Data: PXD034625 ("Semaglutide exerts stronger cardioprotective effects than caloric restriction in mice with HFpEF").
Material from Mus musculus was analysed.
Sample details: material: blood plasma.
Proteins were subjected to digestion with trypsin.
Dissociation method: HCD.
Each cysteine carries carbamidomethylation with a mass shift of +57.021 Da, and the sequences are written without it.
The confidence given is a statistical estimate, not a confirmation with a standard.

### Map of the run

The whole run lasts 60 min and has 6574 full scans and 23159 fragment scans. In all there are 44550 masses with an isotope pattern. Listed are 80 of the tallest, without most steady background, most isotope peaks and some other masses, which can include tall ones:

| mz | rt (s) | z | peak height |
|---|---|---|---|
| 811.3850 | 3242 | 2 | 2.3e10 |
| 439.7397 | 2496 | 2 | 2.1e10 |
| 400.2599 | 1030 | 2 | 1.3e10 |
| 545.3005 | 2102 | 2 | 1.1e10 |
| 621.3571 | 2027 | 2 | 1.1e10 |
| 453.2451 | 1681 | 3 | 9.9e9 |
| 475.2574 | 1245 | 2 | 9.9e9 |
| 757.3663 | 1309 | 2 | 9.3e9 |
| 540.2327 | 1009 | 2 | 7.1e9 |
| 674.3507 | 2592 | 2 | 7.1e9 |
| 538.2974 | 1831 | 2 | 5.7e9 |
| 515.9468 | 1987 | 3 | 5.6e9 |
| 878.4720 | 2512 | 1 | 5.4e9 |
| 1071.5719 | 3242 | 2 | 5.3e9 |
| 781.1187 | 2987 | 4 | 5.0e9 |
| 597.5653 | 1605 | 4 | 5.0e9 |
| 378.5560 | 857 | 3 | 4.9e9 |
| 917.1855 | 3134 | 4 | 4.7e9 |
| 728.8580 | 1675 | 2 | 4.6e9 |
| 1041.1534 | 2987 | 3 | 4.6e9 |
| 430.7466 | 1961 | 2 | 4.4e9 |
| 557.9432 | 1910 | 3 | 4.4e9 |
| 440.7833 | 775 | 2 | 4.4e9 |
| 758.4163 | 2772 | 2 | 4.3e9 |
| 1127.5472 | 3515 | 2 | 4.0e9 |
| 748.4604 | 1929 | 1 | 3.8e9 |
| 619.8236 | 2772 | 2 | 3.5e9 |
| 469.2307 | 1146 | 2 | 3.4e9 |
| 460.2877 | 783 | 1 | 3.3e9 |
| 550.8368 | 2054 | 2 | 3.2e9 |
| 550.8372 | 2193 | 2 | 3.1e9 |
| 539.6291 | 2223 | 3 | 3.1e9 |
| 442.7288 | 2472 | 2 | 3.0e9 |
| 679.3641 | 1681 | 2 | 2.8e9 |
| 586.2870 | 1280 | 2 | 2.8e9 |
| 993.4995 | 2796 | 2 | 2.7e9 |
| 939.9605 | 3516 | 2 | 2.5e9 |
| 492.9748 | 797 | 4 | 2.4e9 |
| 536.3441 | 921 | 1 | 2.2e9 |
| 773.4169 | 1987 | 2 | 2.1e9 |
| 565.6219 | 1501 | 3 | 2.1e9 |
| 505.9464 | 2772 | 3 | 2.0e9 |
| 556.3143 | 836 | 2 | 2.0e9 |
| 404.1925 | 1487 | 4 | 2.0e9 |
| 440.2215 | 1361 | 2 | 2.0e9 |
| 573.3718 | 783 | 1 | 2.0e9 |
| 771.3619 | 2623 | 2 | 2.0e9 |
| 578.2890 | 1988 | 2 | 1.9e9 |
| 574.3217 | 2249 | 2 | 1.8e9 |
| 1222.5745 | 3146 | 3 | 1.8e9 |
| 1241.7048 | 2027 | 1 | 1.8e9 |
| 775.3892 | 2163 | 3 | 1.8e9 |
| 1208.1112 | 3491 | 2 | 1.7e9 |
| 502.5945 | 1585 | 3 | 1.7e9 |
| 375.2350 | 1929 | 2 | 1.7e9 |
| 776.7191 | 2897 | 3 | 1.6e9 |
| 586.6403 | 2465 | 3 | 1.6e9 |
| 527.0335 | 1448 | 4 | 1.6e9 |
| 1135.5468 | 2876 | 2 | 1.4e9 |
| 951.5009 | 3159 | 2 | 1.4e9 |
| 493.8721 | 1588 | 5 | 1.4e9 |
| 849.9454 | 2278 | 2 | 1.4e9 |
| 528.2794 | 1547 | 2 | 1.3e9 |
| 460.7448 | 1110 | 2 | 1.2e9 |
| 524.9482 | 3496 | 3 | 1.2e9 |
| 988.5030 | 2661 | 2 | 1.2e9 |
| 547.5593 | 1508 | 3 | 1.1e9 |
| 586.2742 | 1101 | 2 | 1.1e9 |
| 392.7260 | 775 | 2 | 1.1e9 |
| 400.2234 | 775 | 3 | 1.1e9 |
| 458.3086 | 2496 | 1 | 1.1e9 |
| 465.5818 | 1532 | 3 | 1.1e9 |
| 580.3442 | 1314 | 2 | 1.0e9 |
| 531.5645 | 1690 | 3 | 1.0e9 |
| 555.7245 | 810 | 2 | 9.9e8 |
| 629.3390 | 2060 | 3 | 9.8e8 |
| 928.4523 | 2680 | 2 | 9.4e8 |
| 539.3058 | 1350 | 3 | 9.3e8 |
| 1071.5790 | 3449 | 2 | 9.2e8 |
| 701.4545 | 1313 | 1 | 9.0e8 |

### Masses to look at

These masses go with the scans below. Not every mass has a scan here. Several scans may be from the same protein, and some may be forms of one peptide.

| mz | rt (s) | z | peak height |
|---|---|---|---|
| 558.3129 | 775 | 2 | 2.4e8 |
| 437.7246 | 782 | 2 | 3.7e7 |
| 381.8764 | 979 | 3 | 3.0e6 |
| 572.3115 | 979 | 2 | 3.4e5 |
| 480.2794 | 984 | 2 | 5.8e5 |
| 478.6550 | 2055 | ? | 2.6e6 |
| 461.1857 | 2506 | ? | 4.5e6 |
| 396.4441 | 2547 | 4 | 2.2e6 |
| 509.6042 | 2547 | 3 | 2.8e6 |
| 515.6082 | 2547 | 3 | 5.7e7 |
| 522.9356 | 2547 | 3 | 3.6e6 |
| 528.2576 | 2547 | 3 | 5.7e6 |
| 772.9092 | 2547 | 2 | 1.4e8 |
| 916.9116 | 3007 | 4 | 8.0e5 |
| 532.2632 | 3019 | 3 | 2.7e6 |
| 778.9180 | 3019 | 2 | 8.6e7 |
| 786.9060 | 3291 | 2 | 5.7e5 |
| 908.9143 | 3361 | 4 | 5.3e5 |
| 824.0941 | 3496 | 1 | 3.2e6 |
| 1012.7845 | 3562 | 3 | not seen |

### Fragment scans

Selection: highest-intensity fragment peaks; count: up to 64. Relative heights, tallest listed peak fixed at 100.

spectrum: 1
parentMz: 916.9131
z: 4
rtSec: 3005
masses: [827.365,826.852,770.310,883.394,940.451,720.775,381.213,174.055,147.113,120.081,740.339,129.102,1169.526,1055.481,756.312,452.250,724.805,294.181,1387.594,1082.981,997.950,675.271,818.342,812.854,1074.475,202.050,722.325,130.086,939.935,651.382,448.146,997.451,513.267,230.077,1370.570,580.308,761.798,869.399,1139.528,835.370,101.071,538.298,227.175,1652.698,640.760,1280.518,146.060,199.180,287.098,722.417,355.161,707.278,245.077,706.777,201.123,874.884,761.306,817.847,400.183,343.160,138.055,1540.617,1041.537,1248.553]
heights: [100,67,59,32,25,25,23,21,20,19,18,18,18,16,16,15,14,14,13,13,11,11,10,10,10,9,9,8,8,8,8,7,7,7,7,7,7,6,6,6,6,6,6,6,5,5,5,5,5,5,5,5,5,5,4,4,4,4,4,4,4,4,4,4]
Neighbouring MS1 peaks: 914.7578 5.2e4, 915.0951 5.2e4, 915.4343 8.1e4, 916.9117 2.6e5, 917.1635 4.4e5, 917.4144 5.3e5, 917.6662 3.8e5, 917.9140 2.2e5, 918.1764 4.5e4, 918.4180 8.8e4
Best match: KDEPNNHGSGEDCVIILDNGLW[+31.9898]NDISCQASFK, probable, 90%
From: Mannose-binding protein A (Mbl1, P39039)
Marked peaks:
| m/z | ion |
|---|---|
| 827.365 | y7 |
| 826.852 | b15²⁺ |
| 770.310 | b14²⁺ |
| 883.394 | b16²⁺ |
| 940.451 | y8 |
| 720.775 | b13²⁺ |
| 381.213 | y3 |
| 147.113 | y1 |
| 120.081 | imm. F |
| 740.339 | y6 |
| 129.102 | y1-H2O |
| 1169.526 | y10 |
| 1055.481 | y9 |
| 452.250 | y4 |
| 294.181 | y2 |
| 1387.594 | y11 |
| 1082.981 | b20²⁺ |
| 997.950 | b18²⁺ 13C |
| 818.342 | b7-NH3 |
| 1074.475 | b20-NH3²⁺ |
| 722.325 | b20³⁺ |
| 130.086 | y1-NH3 |
| 939.935 | b17²⁺ |
| 448.146 | internal-W[+31.9898]ND |
| 997.451 | b18²⁺ |
| 230.077 | internal-DN |
| 1370.570 | y11-NH3 |
| 580.308 | y5 |
| 761.798 | b14-NH3²⁺ |
| 1139.528 | b21²⁺ |
| 835.370 | b7 |
| 101.071 | imm. Q |
| 227.175 | internal-II |
| 1652.698 | b15 |
| 640.760 | b12²⁺ |
| 1280.518 | b12 |
| 199.180 | internal-II-CO |
| 287.098 | internal-DNG |
| 355.161 | b3-H2O |
| 245.077 | internal-DE |
| 201.123 | internal-IS |
| 874.884 | b16-NH3²⁺ |
| 761.306 | b14-H2O²⁺ |
| 817.847 | b15-H2O²⁺ |
| 400.183 | internal-LDNG |
| 343.160 | internal-LDN |
| 1248.553 | b22²⁺ |

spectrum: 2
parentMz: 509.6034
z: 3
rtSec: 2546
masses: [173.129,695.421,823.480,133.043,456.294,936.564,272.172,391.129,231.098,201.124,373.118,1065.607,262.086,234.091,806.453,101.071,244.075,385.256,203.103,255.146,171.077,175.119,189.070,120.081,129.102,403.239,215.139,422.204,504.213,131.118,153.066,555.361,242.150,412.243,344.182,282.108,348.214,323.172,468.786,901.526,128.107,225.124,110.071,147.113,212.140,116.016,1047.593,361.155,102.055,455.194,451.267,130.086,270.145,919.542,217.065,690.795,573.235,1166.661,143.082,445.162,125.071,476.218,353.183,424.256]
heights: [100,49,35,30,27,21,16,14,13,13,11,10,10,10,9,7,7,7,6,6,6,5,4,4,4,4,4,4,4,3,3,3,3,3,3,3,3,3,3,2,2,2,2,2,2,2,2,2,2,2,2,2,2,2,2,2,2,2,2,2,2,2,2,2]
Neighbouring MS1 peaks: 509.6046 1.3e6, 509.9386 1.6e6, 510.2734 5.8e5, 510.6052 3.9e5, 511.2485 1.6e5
Best match: SLCTELQGT[-18.0106]VAIPR, probable, 90%
From: Mannose-binding protein A (Mbl1, P39039)
Marked peaks:
| m/z | ion |
|---|---|
| 173.129 | a2 |
| 695.421 | y7 |
| 823.480 | y8 |
| 133.043 | imm. C(cam) |
| 456.294 | y4 |
| 936.564 | y9 |
| 272.172 | y2 |
| 391.129 | internal-CTE |
| 231.098 | internal-TE |
| 201.124 | b2 |
| 373.118 | internal-CTE-H2O |
| 1065.607 | y10 |
| 262.086 | internal-CT |
| 234.091 | internal-CT-CO |
| 806.453 | y8-NH3 |
| 101.071 | imm. Q |
| 244.075 | internal-CT-H2O |
| 385.256 | y3 |
| 203.103 | internal-TE-CO |
| 255.146 | y2-NH3 |
| 175.119 | y1 |
| 403.239 | y8-H2O²⁺ |
| 504.213 | internal-LCTE |
| 555.361 | y5 |
| 242.150 | internal-LQ |
| 412.243 | y8²⁺ |
| 344.182 | internal-TEL |
| 348.214 | y7²⁺ |
| 468.786 | y9²⁺ |
| 1047.593 | y10-H2O |
| 361.155 | b3 |
| 102.055 | imm. E |
| 919.542 | y9-NH3 |
| 573.235 | b5-H2O |
| 1166.661 | y11 |

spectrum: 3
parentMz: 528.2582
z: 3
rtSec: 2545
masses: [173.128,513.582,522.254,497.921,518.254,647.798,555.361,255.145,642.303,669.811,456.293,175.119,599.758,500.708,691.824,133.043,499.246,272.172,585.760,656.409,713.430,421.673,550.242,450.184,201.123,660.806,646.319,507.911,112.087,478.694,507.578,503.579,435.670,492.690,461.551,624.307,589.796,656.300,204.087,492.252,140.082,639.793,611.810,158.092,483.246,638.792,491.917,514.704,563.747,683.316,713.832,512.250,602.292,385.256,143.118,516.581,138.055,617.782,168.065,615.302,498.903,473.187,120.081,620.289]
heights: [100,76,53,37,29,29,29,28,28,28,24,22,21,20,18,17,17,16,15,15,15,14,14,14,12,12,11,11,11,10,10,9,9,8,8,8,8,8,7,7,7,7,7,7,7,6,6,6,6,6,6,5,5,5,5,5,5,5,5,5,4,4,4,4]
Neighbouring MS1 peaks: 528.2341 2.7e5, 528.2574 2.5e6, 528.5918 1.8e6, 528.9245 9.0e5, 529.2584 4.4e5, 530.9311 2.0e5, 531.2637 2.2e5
Compared with scan 2, the neutral mass is about 55.96 Da heavier. Shared peaks include scan 2's b2, y1, y2, y3, y4 and y5.
Best match: SLCTELQGTVAIPR and a calcium ion in place of two protons (+37.947 Da), position not fixed by the fragments, probable, 90%
From: Mannose-binding protein A (Mbl1, P39039)
Marked peaks:
| m/z | ion |
|---|---|
| 173.128 | a2 |
| 522.254 | precursor-H2O³⁺ |
| 555.361 | y5 |
| 255.145 | y2-NH3 |
| 456.293 | y4 |
| 175.119 | y1 |
| 691.824 | y12²⁺ |
| 133.043 | imm. C(cam) |
| 499.246 | y13³⁺ |
| 272.172 | y2 |
| 656.409 | y6 |
| 713.430 | y7 |
| 201.123 | b2 |
| 112.087 | imm. R-NH3 |
| 461.551 | y12³⁺ |
| 611.810 | y11²⁺ |
| 158.092 | y1-NH3 |
| 683.316 | y12-NH3²⁺ |
| 385.256 | y3 |

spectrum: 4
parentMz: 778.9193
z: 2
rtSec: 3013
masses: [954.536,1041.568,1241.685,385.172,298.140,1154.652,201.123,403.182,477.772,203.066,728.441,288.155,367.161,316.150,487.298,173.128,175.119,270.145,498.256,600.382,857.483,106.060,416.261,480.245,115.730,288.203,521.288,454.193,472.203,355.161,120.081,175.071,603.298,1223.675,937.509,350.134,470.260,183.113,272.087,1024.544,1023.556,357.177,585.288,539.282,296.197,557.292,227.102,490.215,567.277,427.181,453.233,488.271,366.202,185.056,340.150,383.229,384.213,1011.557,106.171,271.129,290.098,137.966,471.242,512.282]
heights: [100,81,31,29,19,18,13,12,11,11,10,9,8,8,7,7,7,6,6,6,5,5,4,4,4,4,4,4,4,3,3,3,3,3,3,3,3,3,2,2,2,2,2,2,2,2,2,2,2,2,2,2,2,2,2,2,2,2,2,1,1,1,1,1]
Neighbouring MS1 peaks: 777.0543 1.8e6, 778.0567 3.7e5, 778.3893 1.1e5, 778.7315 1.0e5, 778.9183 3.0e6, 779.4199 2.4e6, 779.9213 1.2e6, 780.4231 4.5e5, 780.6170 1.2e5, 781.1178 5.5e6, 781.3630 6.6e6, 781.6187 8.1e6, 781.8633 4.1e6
Best match: DSISLSPEQLAQLR, secure, 99%
From: Carbonic anhydrase 1 (Ca1, P13634)
Marked peaks:
| m/z | ion |
|---|---|
| 954.536 | y8 |
| 1041.568 | y9 |
| 1241.685 | y11 |
| 385.172 | b4-H2O |
| 298.140 | b3-H2O |
| 1154.652 | y10 |
| 201.123 | internal-SI |
| 403.182 | b4 |
| 477.772 | y8²⁺ |
| 203.066 | b2 |
| 728.441 | y6 |
| 288.155 | a3 |
| 316.150 | b3 |
| 487.298 | y4 |
| 173.128 | internal-SI-CO |
| 175.119 | y1 |
| 498.256 | b5-H2O |
| 600.382 | y5 |
| 857.483 | y7 |
| 416.261 | y3 |
| 288.203 | y2 |
| 521.288 | y9²⁺ |
| 355.161 | internal-PEQ |
| 175.071 | a2 |
| 603.298 | b6 |
| 1223.675 | y11-H2O |
| 937.509 | y8-NH3 |
| 183.113 | internal-SI-H2O |
| 1024.544 | y9-NH3 |
| 1023.556 | y9-H2O |
| 585.288 | b6-H2O |
| 539.282 | internal-PEQLA |
| 227.102 | internal-PE |
| 185.056 | b2-H2O |
| 512.282 | y9-H2O²⁺ |

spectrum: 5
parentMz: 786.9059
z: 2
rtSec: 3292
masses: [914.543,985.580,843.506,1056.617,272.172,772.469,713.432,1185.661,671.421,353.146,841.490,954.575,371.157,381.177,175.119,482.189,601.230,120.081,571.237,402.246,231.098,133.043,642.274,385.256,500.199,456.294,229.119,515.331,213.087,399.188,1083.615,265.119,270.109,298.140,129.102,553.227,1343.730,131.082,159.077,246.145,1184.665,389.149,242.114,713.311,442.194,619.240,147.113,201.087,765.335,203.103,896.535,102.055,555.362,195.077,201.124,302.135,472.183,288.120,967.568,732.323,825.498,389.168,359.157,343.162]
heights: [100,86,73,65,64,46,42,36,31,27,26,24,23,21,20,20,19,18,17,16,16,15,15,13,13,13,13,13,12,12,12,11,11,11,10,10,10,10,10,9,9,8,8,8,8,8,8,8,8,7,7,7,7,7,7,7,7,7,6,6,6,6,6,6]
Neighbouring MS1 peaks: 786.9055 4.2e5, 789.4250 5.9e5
Compared with scan 3, the neutral mass is about 9.96 Da lighter. Shared peaks include scan 3's y1, y2, y3, y4, y5 and y7.
Best match: [+27.9949]-SLCTELQGTVAIPR, uncertain, 50%; or S[+27.9949]LCTELQGTVAIPR, outside chance, 35%
From: Mannose-binding protein A (Mbl1, P39039)
Marked peaks for the first candidate:
| m/z | ion |
|---|---|
| 272.172 | y2 |
| 713.432 | y7 |
| 841.490 | y8 |
| 954.575 | y9 |
| 175.119 | y1 |
| 601.230 | b5-H2O |
| 133.043 | imm. C(cam) |
| 385.256 | y3 |
| 456.294 | y4 |
| 229.119 | b2 |
| 1083.615 | y10 |
| 1184.665 | y11 |
| 389.149 | b3 |
| 619.240 | b5 |
| 102.055 | imm. E |
| 555.362 | y5 |
| 201.124 | a2 |
| 472.183 | b4-H2O |
| 732.323 | b6 |

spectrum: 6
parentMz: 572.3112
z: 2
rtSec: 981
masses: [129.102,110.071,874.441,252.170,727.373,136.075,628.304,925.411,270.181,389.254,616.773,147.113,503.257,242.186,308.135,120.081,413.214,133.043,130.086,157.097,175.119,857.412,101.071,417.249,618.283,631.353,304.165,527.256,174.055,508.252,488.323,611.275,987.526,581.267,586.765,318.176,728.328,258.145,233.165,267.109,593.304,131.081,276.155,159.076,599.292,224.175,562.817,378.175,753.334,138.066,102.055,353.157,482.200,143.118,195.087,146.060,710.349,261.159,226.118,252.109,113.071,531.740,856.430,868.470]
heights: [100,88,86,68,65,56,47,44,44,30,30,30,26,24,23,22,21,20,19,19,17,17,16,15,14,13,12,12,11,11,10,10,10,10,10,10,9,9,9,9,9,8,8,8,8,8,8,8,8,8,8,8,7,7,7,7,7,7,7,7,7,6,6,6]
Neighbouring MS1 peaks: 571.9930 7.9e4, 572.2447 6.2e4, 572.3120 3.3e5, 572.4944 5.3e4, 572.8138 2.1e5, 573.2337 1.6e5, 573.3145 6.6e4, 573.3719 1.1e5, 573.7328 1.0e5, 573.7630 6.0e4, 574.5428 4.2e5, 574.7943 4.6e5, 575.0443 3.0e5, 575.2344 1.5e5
Best match: [+27.9949]-KLFVTNHEK, uncertain, 60%; or K[+27.9949]LFVTNHEK, outside chance, 30%
From: Mannose-binding protein A (Mbl1, P39039)
Marked peaks for the first candidate:
| m/z | ion |
|---|---|
| 129.102 | a1 |
| 110.071 | imm. H |
| 874.441 | y7 |
| 252.170 | b2-H2O |
| 727.373 | y6 |
| 628.304 | y5 |
| 270.181 | b2 |
| 389.254 | a3 |
| 147.113 | y1 |
| 242.186 | a2 |
| 120.081 | imm. F |
| 413.214 | y3 |
| 130.086 | y1-NH3 |
| 157.097 | b1 |
| 857.412 | y7-NH3 |
| 417.249 | b3 |
| 527.256 | y4 |
| 611.275 | y5-NH3 |
| 987.526 | y8 |
| 258.145 | y2-H2O |
| 233.165 | internal-LF-CO |
| 267.109 | internal-HE |
| 276.155 | y2 |
| 102.055 | imm. E |
| 353.157 | internal-TNH |
| 482.200 | internal-TNHE |
| 710.349 | y6-NH3 |
| 261.159 | internal-LF |
| 252.109 | internal-NH |
| 856.430 | y7-H2O |
| 868.470 | b7 |

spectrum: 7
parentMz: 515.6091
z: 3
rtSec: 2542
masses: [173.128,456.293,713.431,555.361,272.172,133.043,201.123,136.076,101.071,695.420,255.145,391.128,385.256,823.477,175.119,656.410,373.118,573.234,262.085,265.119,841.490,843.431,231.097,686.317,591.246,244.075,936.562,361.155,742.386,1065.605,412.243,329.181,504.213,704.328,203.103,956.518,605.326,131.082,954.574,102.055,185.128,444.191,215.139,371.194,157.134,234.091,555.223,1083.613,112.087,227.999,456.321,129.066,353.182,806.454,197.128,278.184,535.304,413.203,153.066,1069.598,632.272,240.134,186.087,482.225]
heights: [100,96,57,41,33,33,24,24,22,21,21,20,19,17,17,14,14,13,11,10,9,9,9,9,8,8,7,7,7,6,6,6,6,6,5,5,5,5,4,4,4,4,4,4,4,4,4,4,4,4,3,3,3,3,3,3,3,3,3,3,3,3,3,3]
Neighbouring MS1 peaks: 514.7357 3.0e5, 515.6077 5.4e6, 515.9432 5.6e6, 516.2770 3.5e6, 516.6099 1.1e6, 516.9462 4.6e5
Against scan 2, the neutral mass is about 18.02 Da heavier. The peaks in common include scan 2's b2, b3, y1, y2, y3, y4 and y5. Moved by the same mass: scan 2's y7 to 713.431, y8 to 841.490, y9 to 954.574, y10 to 1083.613.
Best match: SLCTELQGTVAIPR, secure, 99%
From: Mannose-binding protein A (Mbl1, P39039)
Marked peaks:
| m/z | ion |
|---|---|
| 173.128 | a2 |
| 456.293 | y4 |
| 713.431 | y7 |
| 555.361 | y5 |
| 272.172 | y2 |
| 133.043 | imm. C(cam) |
| 201.123 | b2 |
| 101.071 | imm. Q |
| 695.420 | y7-H2O |
| 255.145 | y2-NH3 |
| 391.128 | internal-CTE |
| 385.256 | y3 |
| 823.477 | y8-H2O |
| 175.119 | y1 |
| 656.410 | y6 |
| 373.118 | internal-CTE-H2O |
| 573.234 | b5-H2O |
| 262.085 | internal-CT |
| 841.490 | y8 |
| 231.097 | internal-TE |
| 686.317 | b6-H2O |
| 591.246 | b5 |
| 244.075 | internal-CT-H2O |
| 936.562 | y9-H2O |
| 361.155 | b3 |
| 1065.605 | y10-H2O |
| 412.243 | y8-H2O²⁺ |
| 329.181 | internal-GTVA |
| 504.213 | internal-LCTE |
| 704.328 | b6 |
| 203.103 | internal-TE-CO |
| 954.574 | y9 |
| 102.055 | imm. E |
| 185.128 | internal-AI |
| 444.191 | b4-H2O |
| 371.194 | internal-ELQ |
| 157.134 | internal-AI-CO |
| 234.091 | internal-CT-CO |
| 1083.613 | y10 |
| 112.087 | imm. R-NH3 |
| 353.182 | internal-ELQ-H2O |
| 278.184 | y5²⁺ |
| 186.087 | internal-QG |
Probable second peptide in the scan: YEALLLTHETSIR (3+), giving y5 605.326, y6 742.386, y7 843.431, y8 956.518, y9 1069.598

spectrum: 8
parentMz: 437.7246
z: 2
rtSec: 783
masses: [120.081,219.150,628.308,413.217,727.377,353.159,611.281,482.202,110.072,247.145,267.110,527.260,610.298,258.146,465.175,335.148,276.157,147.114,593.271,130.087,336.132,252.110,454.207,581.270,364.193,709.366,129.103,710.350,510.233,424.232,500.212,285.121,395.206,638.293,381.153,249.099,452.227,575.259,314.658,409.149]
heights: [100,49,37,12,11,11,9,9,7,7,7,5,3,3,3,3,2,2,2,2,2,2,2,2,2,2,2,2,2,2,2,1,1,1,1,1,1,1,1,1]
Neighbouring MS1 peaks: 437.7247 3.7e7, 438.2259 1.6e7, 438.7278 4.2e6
Best match: FVTNHEK, secure, 99%
From: Mannose-binding protein A (Mbl1, P39039)
Marked peaks:
| m/z | ion |
|---|---|
| 120.081 | imm. F |
| 219.150 | a2 |
| 628.308 | y5 |
| 413.217 | y3 |
| 727.377 | y6 |
| 353.159 | internal-TNH |
| 611.281 | y5-NH3 |
| 482.202 | internal-TNHE |
| 110.072 | imm. H |
| 247.145 | b2 |
| 267.110 | internal-HE |
| 527.260 | y4 |
| 610.298 | y5-H2O |
| 258.146 | y2-H2O |
| 335.148 | internal-TNH-H2O |
| 276.157 | y2 |
| 147.114 | y1 |
| 130.087 | y1-NH3 |
| 252.110 | internal-NH |
| 364.193 | y6²⁺ |
| 709.366 | y6-H2O |
| 129.103 | y1-H2O |
| 710.350 | y6-NH3 |
| 510.233 | y4-NH3 |
| 395.206 | y3-H2O |
| 381.153 | internal-NHE |
| 249.099 | internal-HE-H2O |
| 452.227 | internal-VTNH |
| 314.658 | y5²⁺ |

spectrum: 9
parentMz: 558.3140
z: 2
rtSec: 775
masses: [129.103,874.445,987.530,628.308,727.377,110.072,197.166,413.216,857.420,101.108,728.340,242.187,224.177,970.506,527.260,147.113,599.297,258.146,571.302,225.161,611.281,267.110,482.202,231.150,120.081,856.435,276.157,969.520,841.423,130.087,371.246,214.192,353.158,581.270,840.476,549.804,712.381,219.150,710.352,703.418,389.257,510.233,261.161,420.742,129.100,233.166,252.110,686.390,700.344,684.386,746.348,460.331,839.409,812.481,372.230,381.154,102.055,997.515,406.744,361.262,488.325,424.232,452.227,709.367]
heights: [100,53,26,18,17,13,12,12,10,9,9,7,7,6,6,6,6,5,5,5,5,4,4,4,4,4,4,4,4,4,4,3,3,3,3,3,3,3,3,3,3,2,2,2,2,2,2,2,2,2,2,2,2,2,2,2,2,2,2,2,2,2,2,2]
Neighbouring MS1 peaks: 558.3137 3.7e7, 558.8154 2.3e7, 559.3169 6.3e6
Against scan 8, the neutral mass is about 241.18 Da heavier. Recurring here: scan 8's y1, y2, y3, y4, y5 and y6. Moved by the same mass: scan 8's b2 to 488.325 (b4 here).
Best match: KLFVTNHEK, secure, 99%
From: Mannose-binding protein A (Mbl1, P39039)
Marked peaks:
| m/z | ion |
|---|---|
| 129.103 | y1-H2O |
| 874.445 | y7 |
| 987.530 | y8 |
| 628.308 | y5 |
| 727.377 | y6 |
| 110.072 | imm. H |
| 413.216 | y3 |
| 857.420 | y7-NH3 |
| 101.108 | a1 |
| 242.187 | b2 |
| 224.177 | b2-H2O |
| 970.506 | y8-NH3 |
| 527.260 | y4 |
| 147.113 | y1 |
| 258.146 | y2-H2O |
| 225.161 | b2-NH3 |
| 611.281 | y5-NH3 |
| 267.110 | internal-HE |
| 482.202 | internal-TNHE |
| 120.081 | imm. F |
| 856.435 | y7-H2O |
| 276.157 | y2 |
| 969.520 | b8 |
| 130.087 | y1-NH3 |
| 371.246 | b3-H2O |
| 214.192 | a2 |
| 353.158 | internal-TNH |
| 840.476 | b7 |
| 549.804 | precursor-NH3²⁺ |
| 710.352 | y6-NH3 |
| 703.418 | b6 |
| 389.257 | b3 |
| 510.233 | y4-NH3 |
| 261.161 | internal-LF |
| 420.742 | b7²⁺ |
| 233.166 | internal-LF-CO |
| 252.110 | internal-NH |
| 686.390 | b6-NH3 |
| 460.331 | a4 |
| 812.481 | a7 |
| 372.230 | b3-NH3 |
| 381.154 | internal-NHE |
| 102.055 | imm. E |
| 361.262 | a3 |
| 488.325 | b4 |
| 452.227 | internal-VTNH |
| 709.367 | y6-H2O |

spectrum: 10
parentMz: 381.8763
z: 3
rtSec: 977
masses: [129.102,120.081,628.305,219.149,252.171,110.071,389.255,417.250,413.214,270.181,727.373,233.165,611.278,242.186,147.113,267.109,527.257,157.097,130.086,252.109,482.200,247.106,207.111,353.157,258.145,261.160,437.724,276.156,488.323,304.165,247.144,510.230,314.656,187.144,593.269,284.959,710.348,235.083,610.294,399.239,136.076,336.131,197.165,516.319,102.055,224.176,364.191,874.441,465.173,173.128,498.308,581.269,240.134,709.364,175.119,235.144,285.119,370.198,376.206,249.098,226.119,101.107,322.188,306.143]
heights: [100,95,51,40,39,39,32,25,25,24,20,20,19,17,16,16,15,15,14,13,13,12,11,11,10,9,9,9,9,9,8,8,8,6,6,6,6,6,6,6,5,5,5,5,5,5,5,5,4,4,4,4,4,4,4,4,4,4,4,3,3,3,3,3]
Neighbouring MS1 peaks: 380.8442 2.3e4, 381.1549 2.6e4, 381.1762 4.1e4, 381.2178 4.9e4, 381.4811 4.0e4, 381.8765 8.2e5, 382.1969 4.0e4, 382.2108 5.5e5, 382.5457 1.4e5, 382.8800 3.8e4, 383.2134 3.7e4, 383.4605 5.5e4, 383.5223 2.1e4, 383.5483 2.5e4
Relative to scan 9, the neutral mass is about 27.99 Da heavier. Shared peaks include scan 9's y1, y2, y3, y4, y5, y6 and y7. Moved by the same mass: scan 9's b2 to 270.181, b3 to 417.250, b4 to 516.319.
Best match: [+27.9949]-KLFVTNHEK, probable, 85%; or K[+27.9949]LFVTNHEK, outside chance, 5%
From: Mannose-binding protein A (Mbl1, P39039)
Marked peaks for the first candidate:
| m/z | ion |
|---|---|
| 129.102 | a1 |
| 120.081 | imm. F |
| 628.305 | y5 |
| 219.149 | internal-FV-CO |
| 252.171 | b2-H2O |
| 110.071 | imm. H |
| 389.255 | a3 |
| 417.250 | b3 |
| 413.214 | y3 |
| 270.181 | b2 |
| 727.373 | y6 |
| 233.165 | internal-LF-CO |
| 611.278 | y5-NH3 |
| 242.186 | a2 |
| 147.113 | y1 |
| 267.109 | internal-HE |
| 527.257 | y4 |
| 157.097 | b1 |
| 130.086 | y1-NH3 |
| 252.109 | internal-NH |
| 482.200 | internal-TNHE |
| 207.111 | y3²⁺ |
| 353.157 | internal-TNH |
| 258.145 | y2-H2O |
| 261.160 | internal-LF |
| 437.724 | y7²⁺ |
| 276.156 | y2 |
| 488.323 | a4 |
| 247.144 | internal-FV |
| 510.230 | y4-NH3 |
| 314.656 | y5²⁺ |
| 710.348 | y6-NH3 |
| 610.294 | y5-H2O |
| 399.239 | b3-H2O |
| 516.319 | b4 |
| 102.055 | imm. E |
| 364.191 | y6²⁺ |
| 874.441 | y7 |
| 498.308 | b4-H2O |
| 709.364 | y6-H2O |
| 249.098 | internal-HE-H2O |
| 101.107 | imm. K |
| 306.143 | y5-NH3²⁺ |

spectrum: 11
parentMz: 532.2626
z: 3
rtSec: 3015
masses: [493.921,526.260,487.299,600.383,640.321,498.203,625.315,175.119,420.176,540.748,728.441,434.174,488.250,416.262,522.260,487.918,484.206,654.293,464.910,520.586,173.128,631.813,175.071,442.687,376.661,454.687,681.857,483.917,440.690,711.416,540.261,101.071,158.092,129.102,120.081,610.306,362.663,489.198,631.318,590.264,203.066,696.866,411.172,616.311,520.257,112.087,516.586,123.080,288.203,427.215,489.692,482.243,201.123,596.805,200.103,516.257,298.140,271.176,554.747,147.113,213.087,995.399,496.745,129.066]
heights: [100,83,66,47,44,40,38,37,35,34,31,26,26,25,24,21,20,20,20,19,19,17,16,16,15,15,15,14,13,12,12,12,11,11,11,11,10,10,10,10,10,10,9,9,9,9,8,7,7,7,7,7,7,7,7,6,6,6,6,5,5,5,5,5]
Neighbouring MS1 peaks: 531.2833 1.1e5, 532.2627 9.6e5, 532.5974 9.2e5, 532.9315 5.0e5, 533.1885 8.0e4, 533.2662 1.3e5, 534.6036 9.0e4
Relative to scan 4, this peptide measures about 37.94 Da heavier. Shared peaks include that scan's b2, y1, y2, y3, y4, y5 and y6. Shifted by that mass, divided by the ion's charge: scan 4's y8²⁺ to 496.745, y9²⁺ to 540.261.
Best match: DSISLSPEQLAQLR with a calcium ion in place of two protons (+37.947 Da); the site is not settled, probable, 90%
From: Carbonic anhydrase 1 (Ca1, P13634)
Marked peaks:
| m/z | ion |
|---|---|
| 493.921 | y13³⁺ |
| 526.260 | precursor-H2O³⁺ |
| 487.299 | y4 |
| 600.383 | y5 |
| 640.321 | y11²⁺ |
| 175.119 | y1 |
| 728.441 | y6 |
| 416.262 | y3 |
| 464.910 | y12³⁺ |
| 631.813 | y11-NH3²⁺ |
| 175.071 | a2 |
| 711.416 | y6-NH3 |
| 540.261 | y9²⁺ |
| 101.071 | imm. Q |
| 158.092 | y1-NH3 |
| 631.318 | y11-H2O²⁺ |
| 203.066 | b2 |
| 696.866 | y12²⁺ |
| 112.087 | imm. R-NH3 |
| 288.203 | y2 |
| 427.215 | y11³⁺ |
| 596.805 | y10²⁺ |
| 298.140 | b3-H2O |
| 271.176 | y2-NH3 |
| 995.399 | b9 |
| 496.745 | y8²⁺ |

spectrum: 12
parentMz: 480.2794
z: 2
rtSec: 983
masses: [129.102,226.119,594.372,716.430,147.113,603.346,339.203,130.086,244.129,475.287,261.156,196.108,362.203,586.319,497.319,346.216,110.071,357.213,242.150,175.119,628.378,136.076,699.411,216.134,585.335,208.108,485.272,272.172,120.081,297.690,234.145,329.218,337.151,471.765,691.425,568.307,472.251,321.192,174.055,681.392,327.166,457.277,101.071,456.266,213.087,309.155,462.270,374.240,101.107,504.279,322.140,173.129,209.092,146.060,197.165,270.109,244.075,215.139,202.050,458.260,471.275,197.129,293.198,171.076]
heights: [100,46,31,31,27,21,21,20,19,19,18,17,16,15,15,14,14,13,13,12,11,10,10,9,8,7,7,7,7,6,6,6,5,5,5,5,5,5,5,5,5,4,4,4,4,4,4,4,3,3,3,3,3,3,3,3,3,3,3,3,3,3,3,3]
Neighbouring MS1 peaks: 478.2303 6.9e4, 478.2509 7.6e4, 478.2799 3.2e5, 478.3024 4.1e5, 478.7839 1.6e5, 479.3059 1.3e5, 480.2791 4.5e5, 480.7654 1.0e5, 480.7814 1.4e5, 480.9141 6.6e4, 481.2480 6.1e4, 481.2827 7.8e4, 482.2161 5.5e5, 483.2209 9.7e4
Best match: [+27.9949]-SKLQLTNK, probable, 90%
From: Mannose-binding protein A (Mbl1, P39039)
Marked peaks:
| m/z | ion |
|---|---|
| 129.102 | y1-H2O |
| 226.119 | b2-H2O |
| 716.430 | y6 |
| 147.113 | y1 |
| 603.346 | y5 |
| 339.203 | b3-H2O |
| 130.086 | y1-NH3 |
| 244.129 | b2 |
| 475.287 | y4 |
| 261.156 | y2 |
| 362.203 | y3 |
| 586.319 | y5-NH3 |
| 357.213 | b3 |
| 242.150 | internal-LQ |
| 216.134 | a2 |
| 585.335 | y5-H2O |
| 485.272 | b4 |
| 329.218 | a3 |
| 471.765 | precursor-NH3²⁺ |
| 681.392 | b6-H2O |
| 457.277 | y4-H2O |
| 101.071 | imm. Q |
| 101.107 | imm. K |
| 215.139 | internal-LT |
| 458.260 | y4-NH3 |
| 471.275 | precursor-H2O²⁺ |
| 197.129 | internal-LT-H2O |

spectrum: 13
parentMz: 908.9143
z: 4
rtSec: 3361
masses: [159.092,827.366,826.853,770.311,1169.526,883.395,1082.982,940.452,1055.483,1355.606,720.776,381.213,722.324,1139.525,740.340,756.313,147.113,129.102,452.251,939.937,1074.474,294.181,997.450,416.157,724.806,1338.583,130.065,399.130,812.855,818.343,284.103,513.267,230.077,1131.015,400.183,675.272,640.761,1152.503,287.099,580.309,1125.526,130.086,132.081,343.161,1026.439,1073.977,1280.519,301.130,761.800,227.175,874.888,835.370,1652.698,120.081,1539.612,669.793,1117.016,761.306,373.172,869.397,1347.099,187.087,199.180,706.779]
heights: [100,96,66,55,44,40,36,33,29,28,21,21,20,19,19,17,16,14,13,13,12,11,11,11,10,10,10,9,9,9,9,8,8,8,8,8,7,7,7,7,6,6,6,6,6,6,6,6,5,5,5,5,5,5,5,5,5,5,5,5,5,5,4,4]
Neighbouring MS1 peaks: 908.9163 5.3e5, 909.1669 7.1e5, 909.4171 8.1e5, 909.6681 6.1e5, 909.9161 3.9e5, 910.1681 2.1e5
Relative to scan 1, this peptide measures about 32.00 Da lighter. Shared peaks include that scan's y3, y4, y5, y6, y7, y8, y9 and y10. Moved by the same mass: scan 1's y11 to 1355.606.
Best match: KDEPNNHGSGEDCVIILDNGLWNDISCQASFK, secure, 99%
From: Mannose-binding protein A (Mbl1, P39039)
Marked peaks:
| m/z | ion |
|---|---|
| 159.092 | imm. W |
| 827.366 | y7 |
| 826.853 | b15²⁺ |
| 770.311 | b14²⁺ |
| 1169.526 | y10 |
| 883.395 | b16²⁺ |
| 1082.982 | b20²⁺ |
| 940.452 | y8 |
| 1055.483 | y9 |
| 1355.606 | y11 |
| 720.776 | b13²⁺ |
| 381.213 | y3 |
| 722.324 | b20³⁺ |
| 1139.525 | b21²⁺ |
| 740.340 | y6 |
| 147.113 | y1 |
| 129.102 | y1-H2O |
| 452.251 | y4 |
| 939.937 | b17²⁺ |
| 1074.474 | b20-NH3²⁺ |
| 294.181 | y2 |
| 997.450 | b18²⁺ |
| 416.157 | internal-WND |
| 1338.583 | y11-NH3 |
| 818.343 | b7-NH3 |
| 230.077 | internal-DN |
| 1131.015 | b21-NH3²⁺ |
| 400.183 | internal-LDNG |
| 640.761 | b12²⁺ |
| 1152.503 | y10-NH3 |
| 287.099 | internal-DNG |
| 580.309 | y5 |
| 130.086 | y1-NH3 |
| 343.161 | internal-LDN |
| 1073.977 | b20-H2O²⁺ |
| 1280.519 | b12 |
| 301.130 | internal-WN |
| 761.800 | b14-NH3²⁺ |
| 227.175 | internal-II |
| 874.888 | b16-NH3²⁺ |
| 835.370 | b7 |
| 1652.698 | b15 |
| 120.081 | imm. F |
| 1539.612 | b14 |
| 669.793 | y11-NH3²⁺ |
| 761.306 | b14-H2O²⁺ |
| 373.172 | b3 |
| 1347.099 | b24²⁺ |
| 199.180 | internal-II-CO |

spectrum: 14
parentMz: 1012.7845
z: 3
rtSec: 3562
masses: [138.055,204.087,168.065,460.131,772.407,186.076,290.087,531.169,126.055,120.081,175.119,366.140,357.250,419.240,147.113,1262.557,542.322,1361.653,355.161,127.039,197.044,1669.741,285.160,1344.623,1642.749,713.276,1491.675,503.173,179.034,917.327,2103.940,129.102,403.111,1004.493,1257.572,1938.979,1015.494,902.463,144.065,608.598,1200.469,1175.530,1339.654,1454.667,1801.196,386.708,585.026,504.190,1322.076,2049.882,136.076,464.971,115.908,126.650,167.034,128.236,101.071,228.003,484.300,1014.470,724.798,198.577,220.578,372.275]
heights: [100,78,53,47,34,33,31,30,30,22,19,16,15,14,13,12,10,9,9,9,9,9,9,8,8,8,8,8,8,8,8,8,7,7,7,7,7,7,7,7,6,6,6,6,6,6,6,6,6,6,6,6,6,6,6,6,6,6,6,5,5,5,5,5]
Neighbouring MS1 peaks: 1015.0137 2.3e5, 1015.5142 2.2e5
Best match: QCMGAVTLN[-17.0265]PAADSFDISCNEPGAQPFR, outside chance, 15%; or Q[-17.0265]CMGAVTLNPAADSFDISCNEPGAQPFR, outside chance, 15%
From: Cathelicidin antimicrobial peptide (Camp, P51437), if the peptide is right
Marked peaks for the first candidate:
| m/z | ion |
|---|---|
| 460.131 | b4-NH3 |
| 772.407 | y7 |
| 531.169 | b5-NH3 |
| 120.081 | imm. F |
| 175.119 | y1 |
| 419.240 | y3 |
| 1262.557 | y11 |
| 355.161 | internal-PAAD |
| 403.111 | b3-NH3 |
| 1015.494 | y9 |
| 1175.530 | y10 |
| 386.708 | y7²⁺ |
| 101.071 | a1 |

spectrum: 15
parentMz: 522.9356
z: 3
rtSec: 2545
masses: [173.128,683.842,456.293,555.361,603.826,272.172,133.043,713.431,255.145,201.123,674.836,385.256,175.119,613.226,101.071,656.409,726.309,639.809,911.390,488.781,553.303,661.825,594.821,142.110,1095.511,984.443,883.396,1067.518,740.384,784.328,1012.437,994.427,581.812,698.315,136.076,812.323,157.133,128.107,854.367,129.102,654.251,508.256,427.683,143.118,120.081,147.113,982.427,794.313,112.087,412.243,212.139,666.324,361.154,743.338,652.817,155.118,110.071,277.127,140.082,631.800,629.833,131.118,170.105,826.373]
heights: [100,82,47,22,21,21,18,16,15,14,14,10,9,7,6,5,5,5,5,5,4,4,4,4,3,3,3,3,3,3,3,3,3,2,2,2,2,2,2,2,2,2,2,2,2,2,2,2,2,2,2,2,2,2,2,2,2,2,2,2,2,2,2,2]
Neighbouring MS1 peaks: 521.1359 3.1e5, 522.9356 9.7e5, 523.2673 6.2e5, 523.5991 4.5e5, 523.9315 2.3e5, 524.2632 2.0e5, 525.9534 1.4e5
Compared with scan 7, the neutral mass is about 21.98 Da heavier. Recurring here: that scan's b3, y1, y2, y3, y4, y5, y6 and y7. Moved by the same mass: that scan's b5 to 613.226, b6 to 726.309.
Best match: SLCTELQGTVAIPR and a sodium ion in place of a proton (+21.982 Da), position not fixed by the fragments, probable, 90%
From: Mannose-binding protein A (Mbl1, P39039)
Marked peaks:
| m/z | ion |
|---|---|
| 173.128 | a2 |
| 683.842 | y12²⁺ |
| 456.293 | y4 |
| 555.361 | y5 |
| 603.826 | y11²⁺ |
| 272.172 | y2 |
| 133.043 | imm. C(cam) |
| 713.431 | y7 |
| 255.145 | y2-NH3 |
| 201.123 | b2 |
| 674.836 | y12-H2O²⁺ |
| 385.256 | y3 |
| 175.119 | y1 |
| 613.226 | b5 |
| 101.071 | imm. Q |
| 656.409 | y6 |
| 726.309 | b6 |
| 911.390 | b8 |
| 553.303 | y10²⁺ |
| 594.821 | y11-H2O²⁺ |
| 984.443 | a9 |
| 883.396 | a8 |
| 740.384 | y13²⁺ |
| 1012.437 | b9 |
| 994.427 | b9-H2O |
| 698.315 | a6 |
| 854.367 | b7 |
| 112.087 | imm. R-NH3 |
| 412.243 | y8-H2O²⁺ |
| 361.154 | b3 |
| 826.373 | a7 |

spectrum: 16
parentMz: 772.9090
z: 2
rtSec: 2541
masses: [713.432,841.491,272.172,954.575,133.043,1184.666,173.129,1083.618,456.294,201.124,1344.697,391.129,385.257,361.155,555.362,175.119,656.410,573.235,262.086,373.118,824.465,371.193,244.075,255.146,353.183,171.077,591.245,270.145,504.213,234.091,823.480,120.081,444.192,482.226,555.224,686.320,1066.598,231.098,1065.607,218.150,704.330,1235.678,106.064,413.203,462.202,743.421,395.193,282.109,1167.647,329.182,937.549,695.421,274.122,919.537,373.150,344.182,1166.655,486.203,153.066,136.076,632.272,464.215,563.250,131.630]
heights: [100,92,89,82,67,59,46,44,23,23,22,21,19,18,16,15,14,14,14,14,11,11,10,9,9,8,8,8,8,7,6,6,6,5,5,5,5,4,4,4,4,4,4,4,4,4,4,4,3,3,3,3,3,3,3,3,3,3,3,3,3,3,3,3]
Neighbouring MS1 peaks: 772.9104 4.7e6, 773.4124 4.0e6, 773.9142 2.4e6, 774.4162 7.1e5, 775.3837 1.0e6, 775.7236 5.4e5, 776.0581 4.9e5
Same neutral mass as scan 7, in a different charge state and at about the same time. Shared peaks include that scan's y3, y4, y5, y6, y7, y8, y9 and y10.
Best match: SLCTELQGTVAIPR, secure, 99%
From: Mannose-binding protein A (Mbl1, P39039)
Marked peaks:
| m/z | ion |
|---|---|
| 713.432 | y7 |
| 841.491 | y8 |
| 272.172 | y2 |
| 954.575 | y9 |
| 133.043 | imm. C(cam) |
| 1184.666 | y11 |
| 173.129 | a2 |
| 1083.618 | y10 |
| 456.294 | y4 |
| 201.124 | b2 |
| 1344.697 | y12 |
| 391.129 | internal-CTE |
| 385.257 | y3 |
| 361.155 | b3 |
| 555.362 | y5 |
| 175.119 | y1 |
| 656.410 | y6 |
| 573.235 | b5-H2O |
| 262.086 | internal-CT |
| 373.118 | internal-CTE-H2O |
| 824.465 | y8-NH3 |
| 371.193 | internal-ELQ |
| 244.075 | internal-CT-H2O |
| 255.146 | y2-NH3 |
| 353.183 | internal-ELQ-H2O |
| 591.245 | b5 |
| 504.213 | internal-LCTE |
| 234.091 | internal-CT-CO |
| 823.480 | y8-H2O |
| 444.192 | b4-H2O |
| 686.320 | b6-H2O |
| 1066.598 | y10-NH3 |
| 231.098 | internal-TE |
| 1065.607 | y10-H2O |
| 704.330 | b6 |
| 462.202 | b4 |
| 1167.647 | y11-NH3 |
| 329.182 | internal-GTVA |
| 937.549 | y9-NH3 |
| 695.421 | y7-H2O |
| 274.122 | internal-LC |
| 344.182 | internal-TEL |
| 1166.655 | y11-H2O |
| 563.250 | a5 |

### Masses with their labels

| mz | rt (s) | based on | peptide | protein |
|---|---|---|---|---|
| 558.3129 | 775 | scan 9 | KLFVTNHEK | Mbl1 |
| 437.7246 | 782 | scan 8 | FVTNHEK | Mbl1 |
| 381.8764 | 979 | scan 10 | [+27.9949]-KLFVTNHEK (site uncertain) | Mbl1 |
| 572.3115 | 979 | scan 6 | [+27.9949]-KLFVTNHEK (site uncertain) | Mbl1 |
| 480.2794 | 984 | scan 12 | [+27.9949]-SKLQLTNK | Mbl1 |
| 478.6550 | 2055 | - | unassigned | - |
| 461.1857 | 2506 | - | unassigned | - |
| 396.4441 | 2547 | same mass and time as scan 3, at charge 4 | SLCTELQGTVAIPR and a calcium ion in place of two protons (+37.947 Da), position not fixed by the fragments | Mbl1 |
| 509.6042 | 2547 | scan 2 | SLCTELQGT[-18.0106]VAIPR | Mbl1 |
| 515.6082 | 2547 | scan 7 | SLCTELQGTVAIPR | Mbl1 |
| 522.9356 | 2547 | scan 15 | SLCTELQGTVAIPR + a sodium ion in place of a proton (+21.982 Da) (site open) | Mbl1 |
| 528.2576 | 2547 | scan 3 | SLCTELQGTVAIPR with a calcium ion in place of two protons (+37.947 Da) (unlocalised) | Mbl1 |
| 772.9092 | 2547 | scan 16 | SLCTELQGTVAIPR | Mbl1 |
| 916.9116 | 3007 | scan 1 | KDEPNNHGSGEDCVIILDNGLW[+31.9898]NDISCQASFK | Mbl1 |
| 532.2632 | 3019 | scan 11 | DSISLSPEQLAQLR + a calcium ion in place of two protons (+37.947 Da) (site open) | Ca1 |
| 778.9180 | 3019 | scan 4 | DSISLSPEQLAQLR | Ca1 |
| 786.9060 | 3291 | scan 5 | [+27.9949]-SLCTELQGTVAIPR (site uncertain) | Mbl1 |
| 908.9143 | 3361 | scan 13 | KDEPNNHGSGEDCVIILDNGLWNDISCQASFK | Mbl1 |
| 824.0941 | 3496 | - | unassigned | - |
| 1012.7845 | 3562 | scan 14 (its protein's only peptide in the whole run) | QCMGAVTLN[-17.0265]PAADSFDISCNEPGAQPFR (only a guess) | Camp, if the peptide is right (rests on one peptide) |

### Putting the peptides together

- Scans 1, 2, 3, 5, 6, 7, 8, 9, 10, 12, 13, 15 and 16: 5 peptides of Mannose-binding protein A (Mbl1, P39039). These scans cover residues 108-115, 128-136, 144-157 and 201-232 of its 239 residues.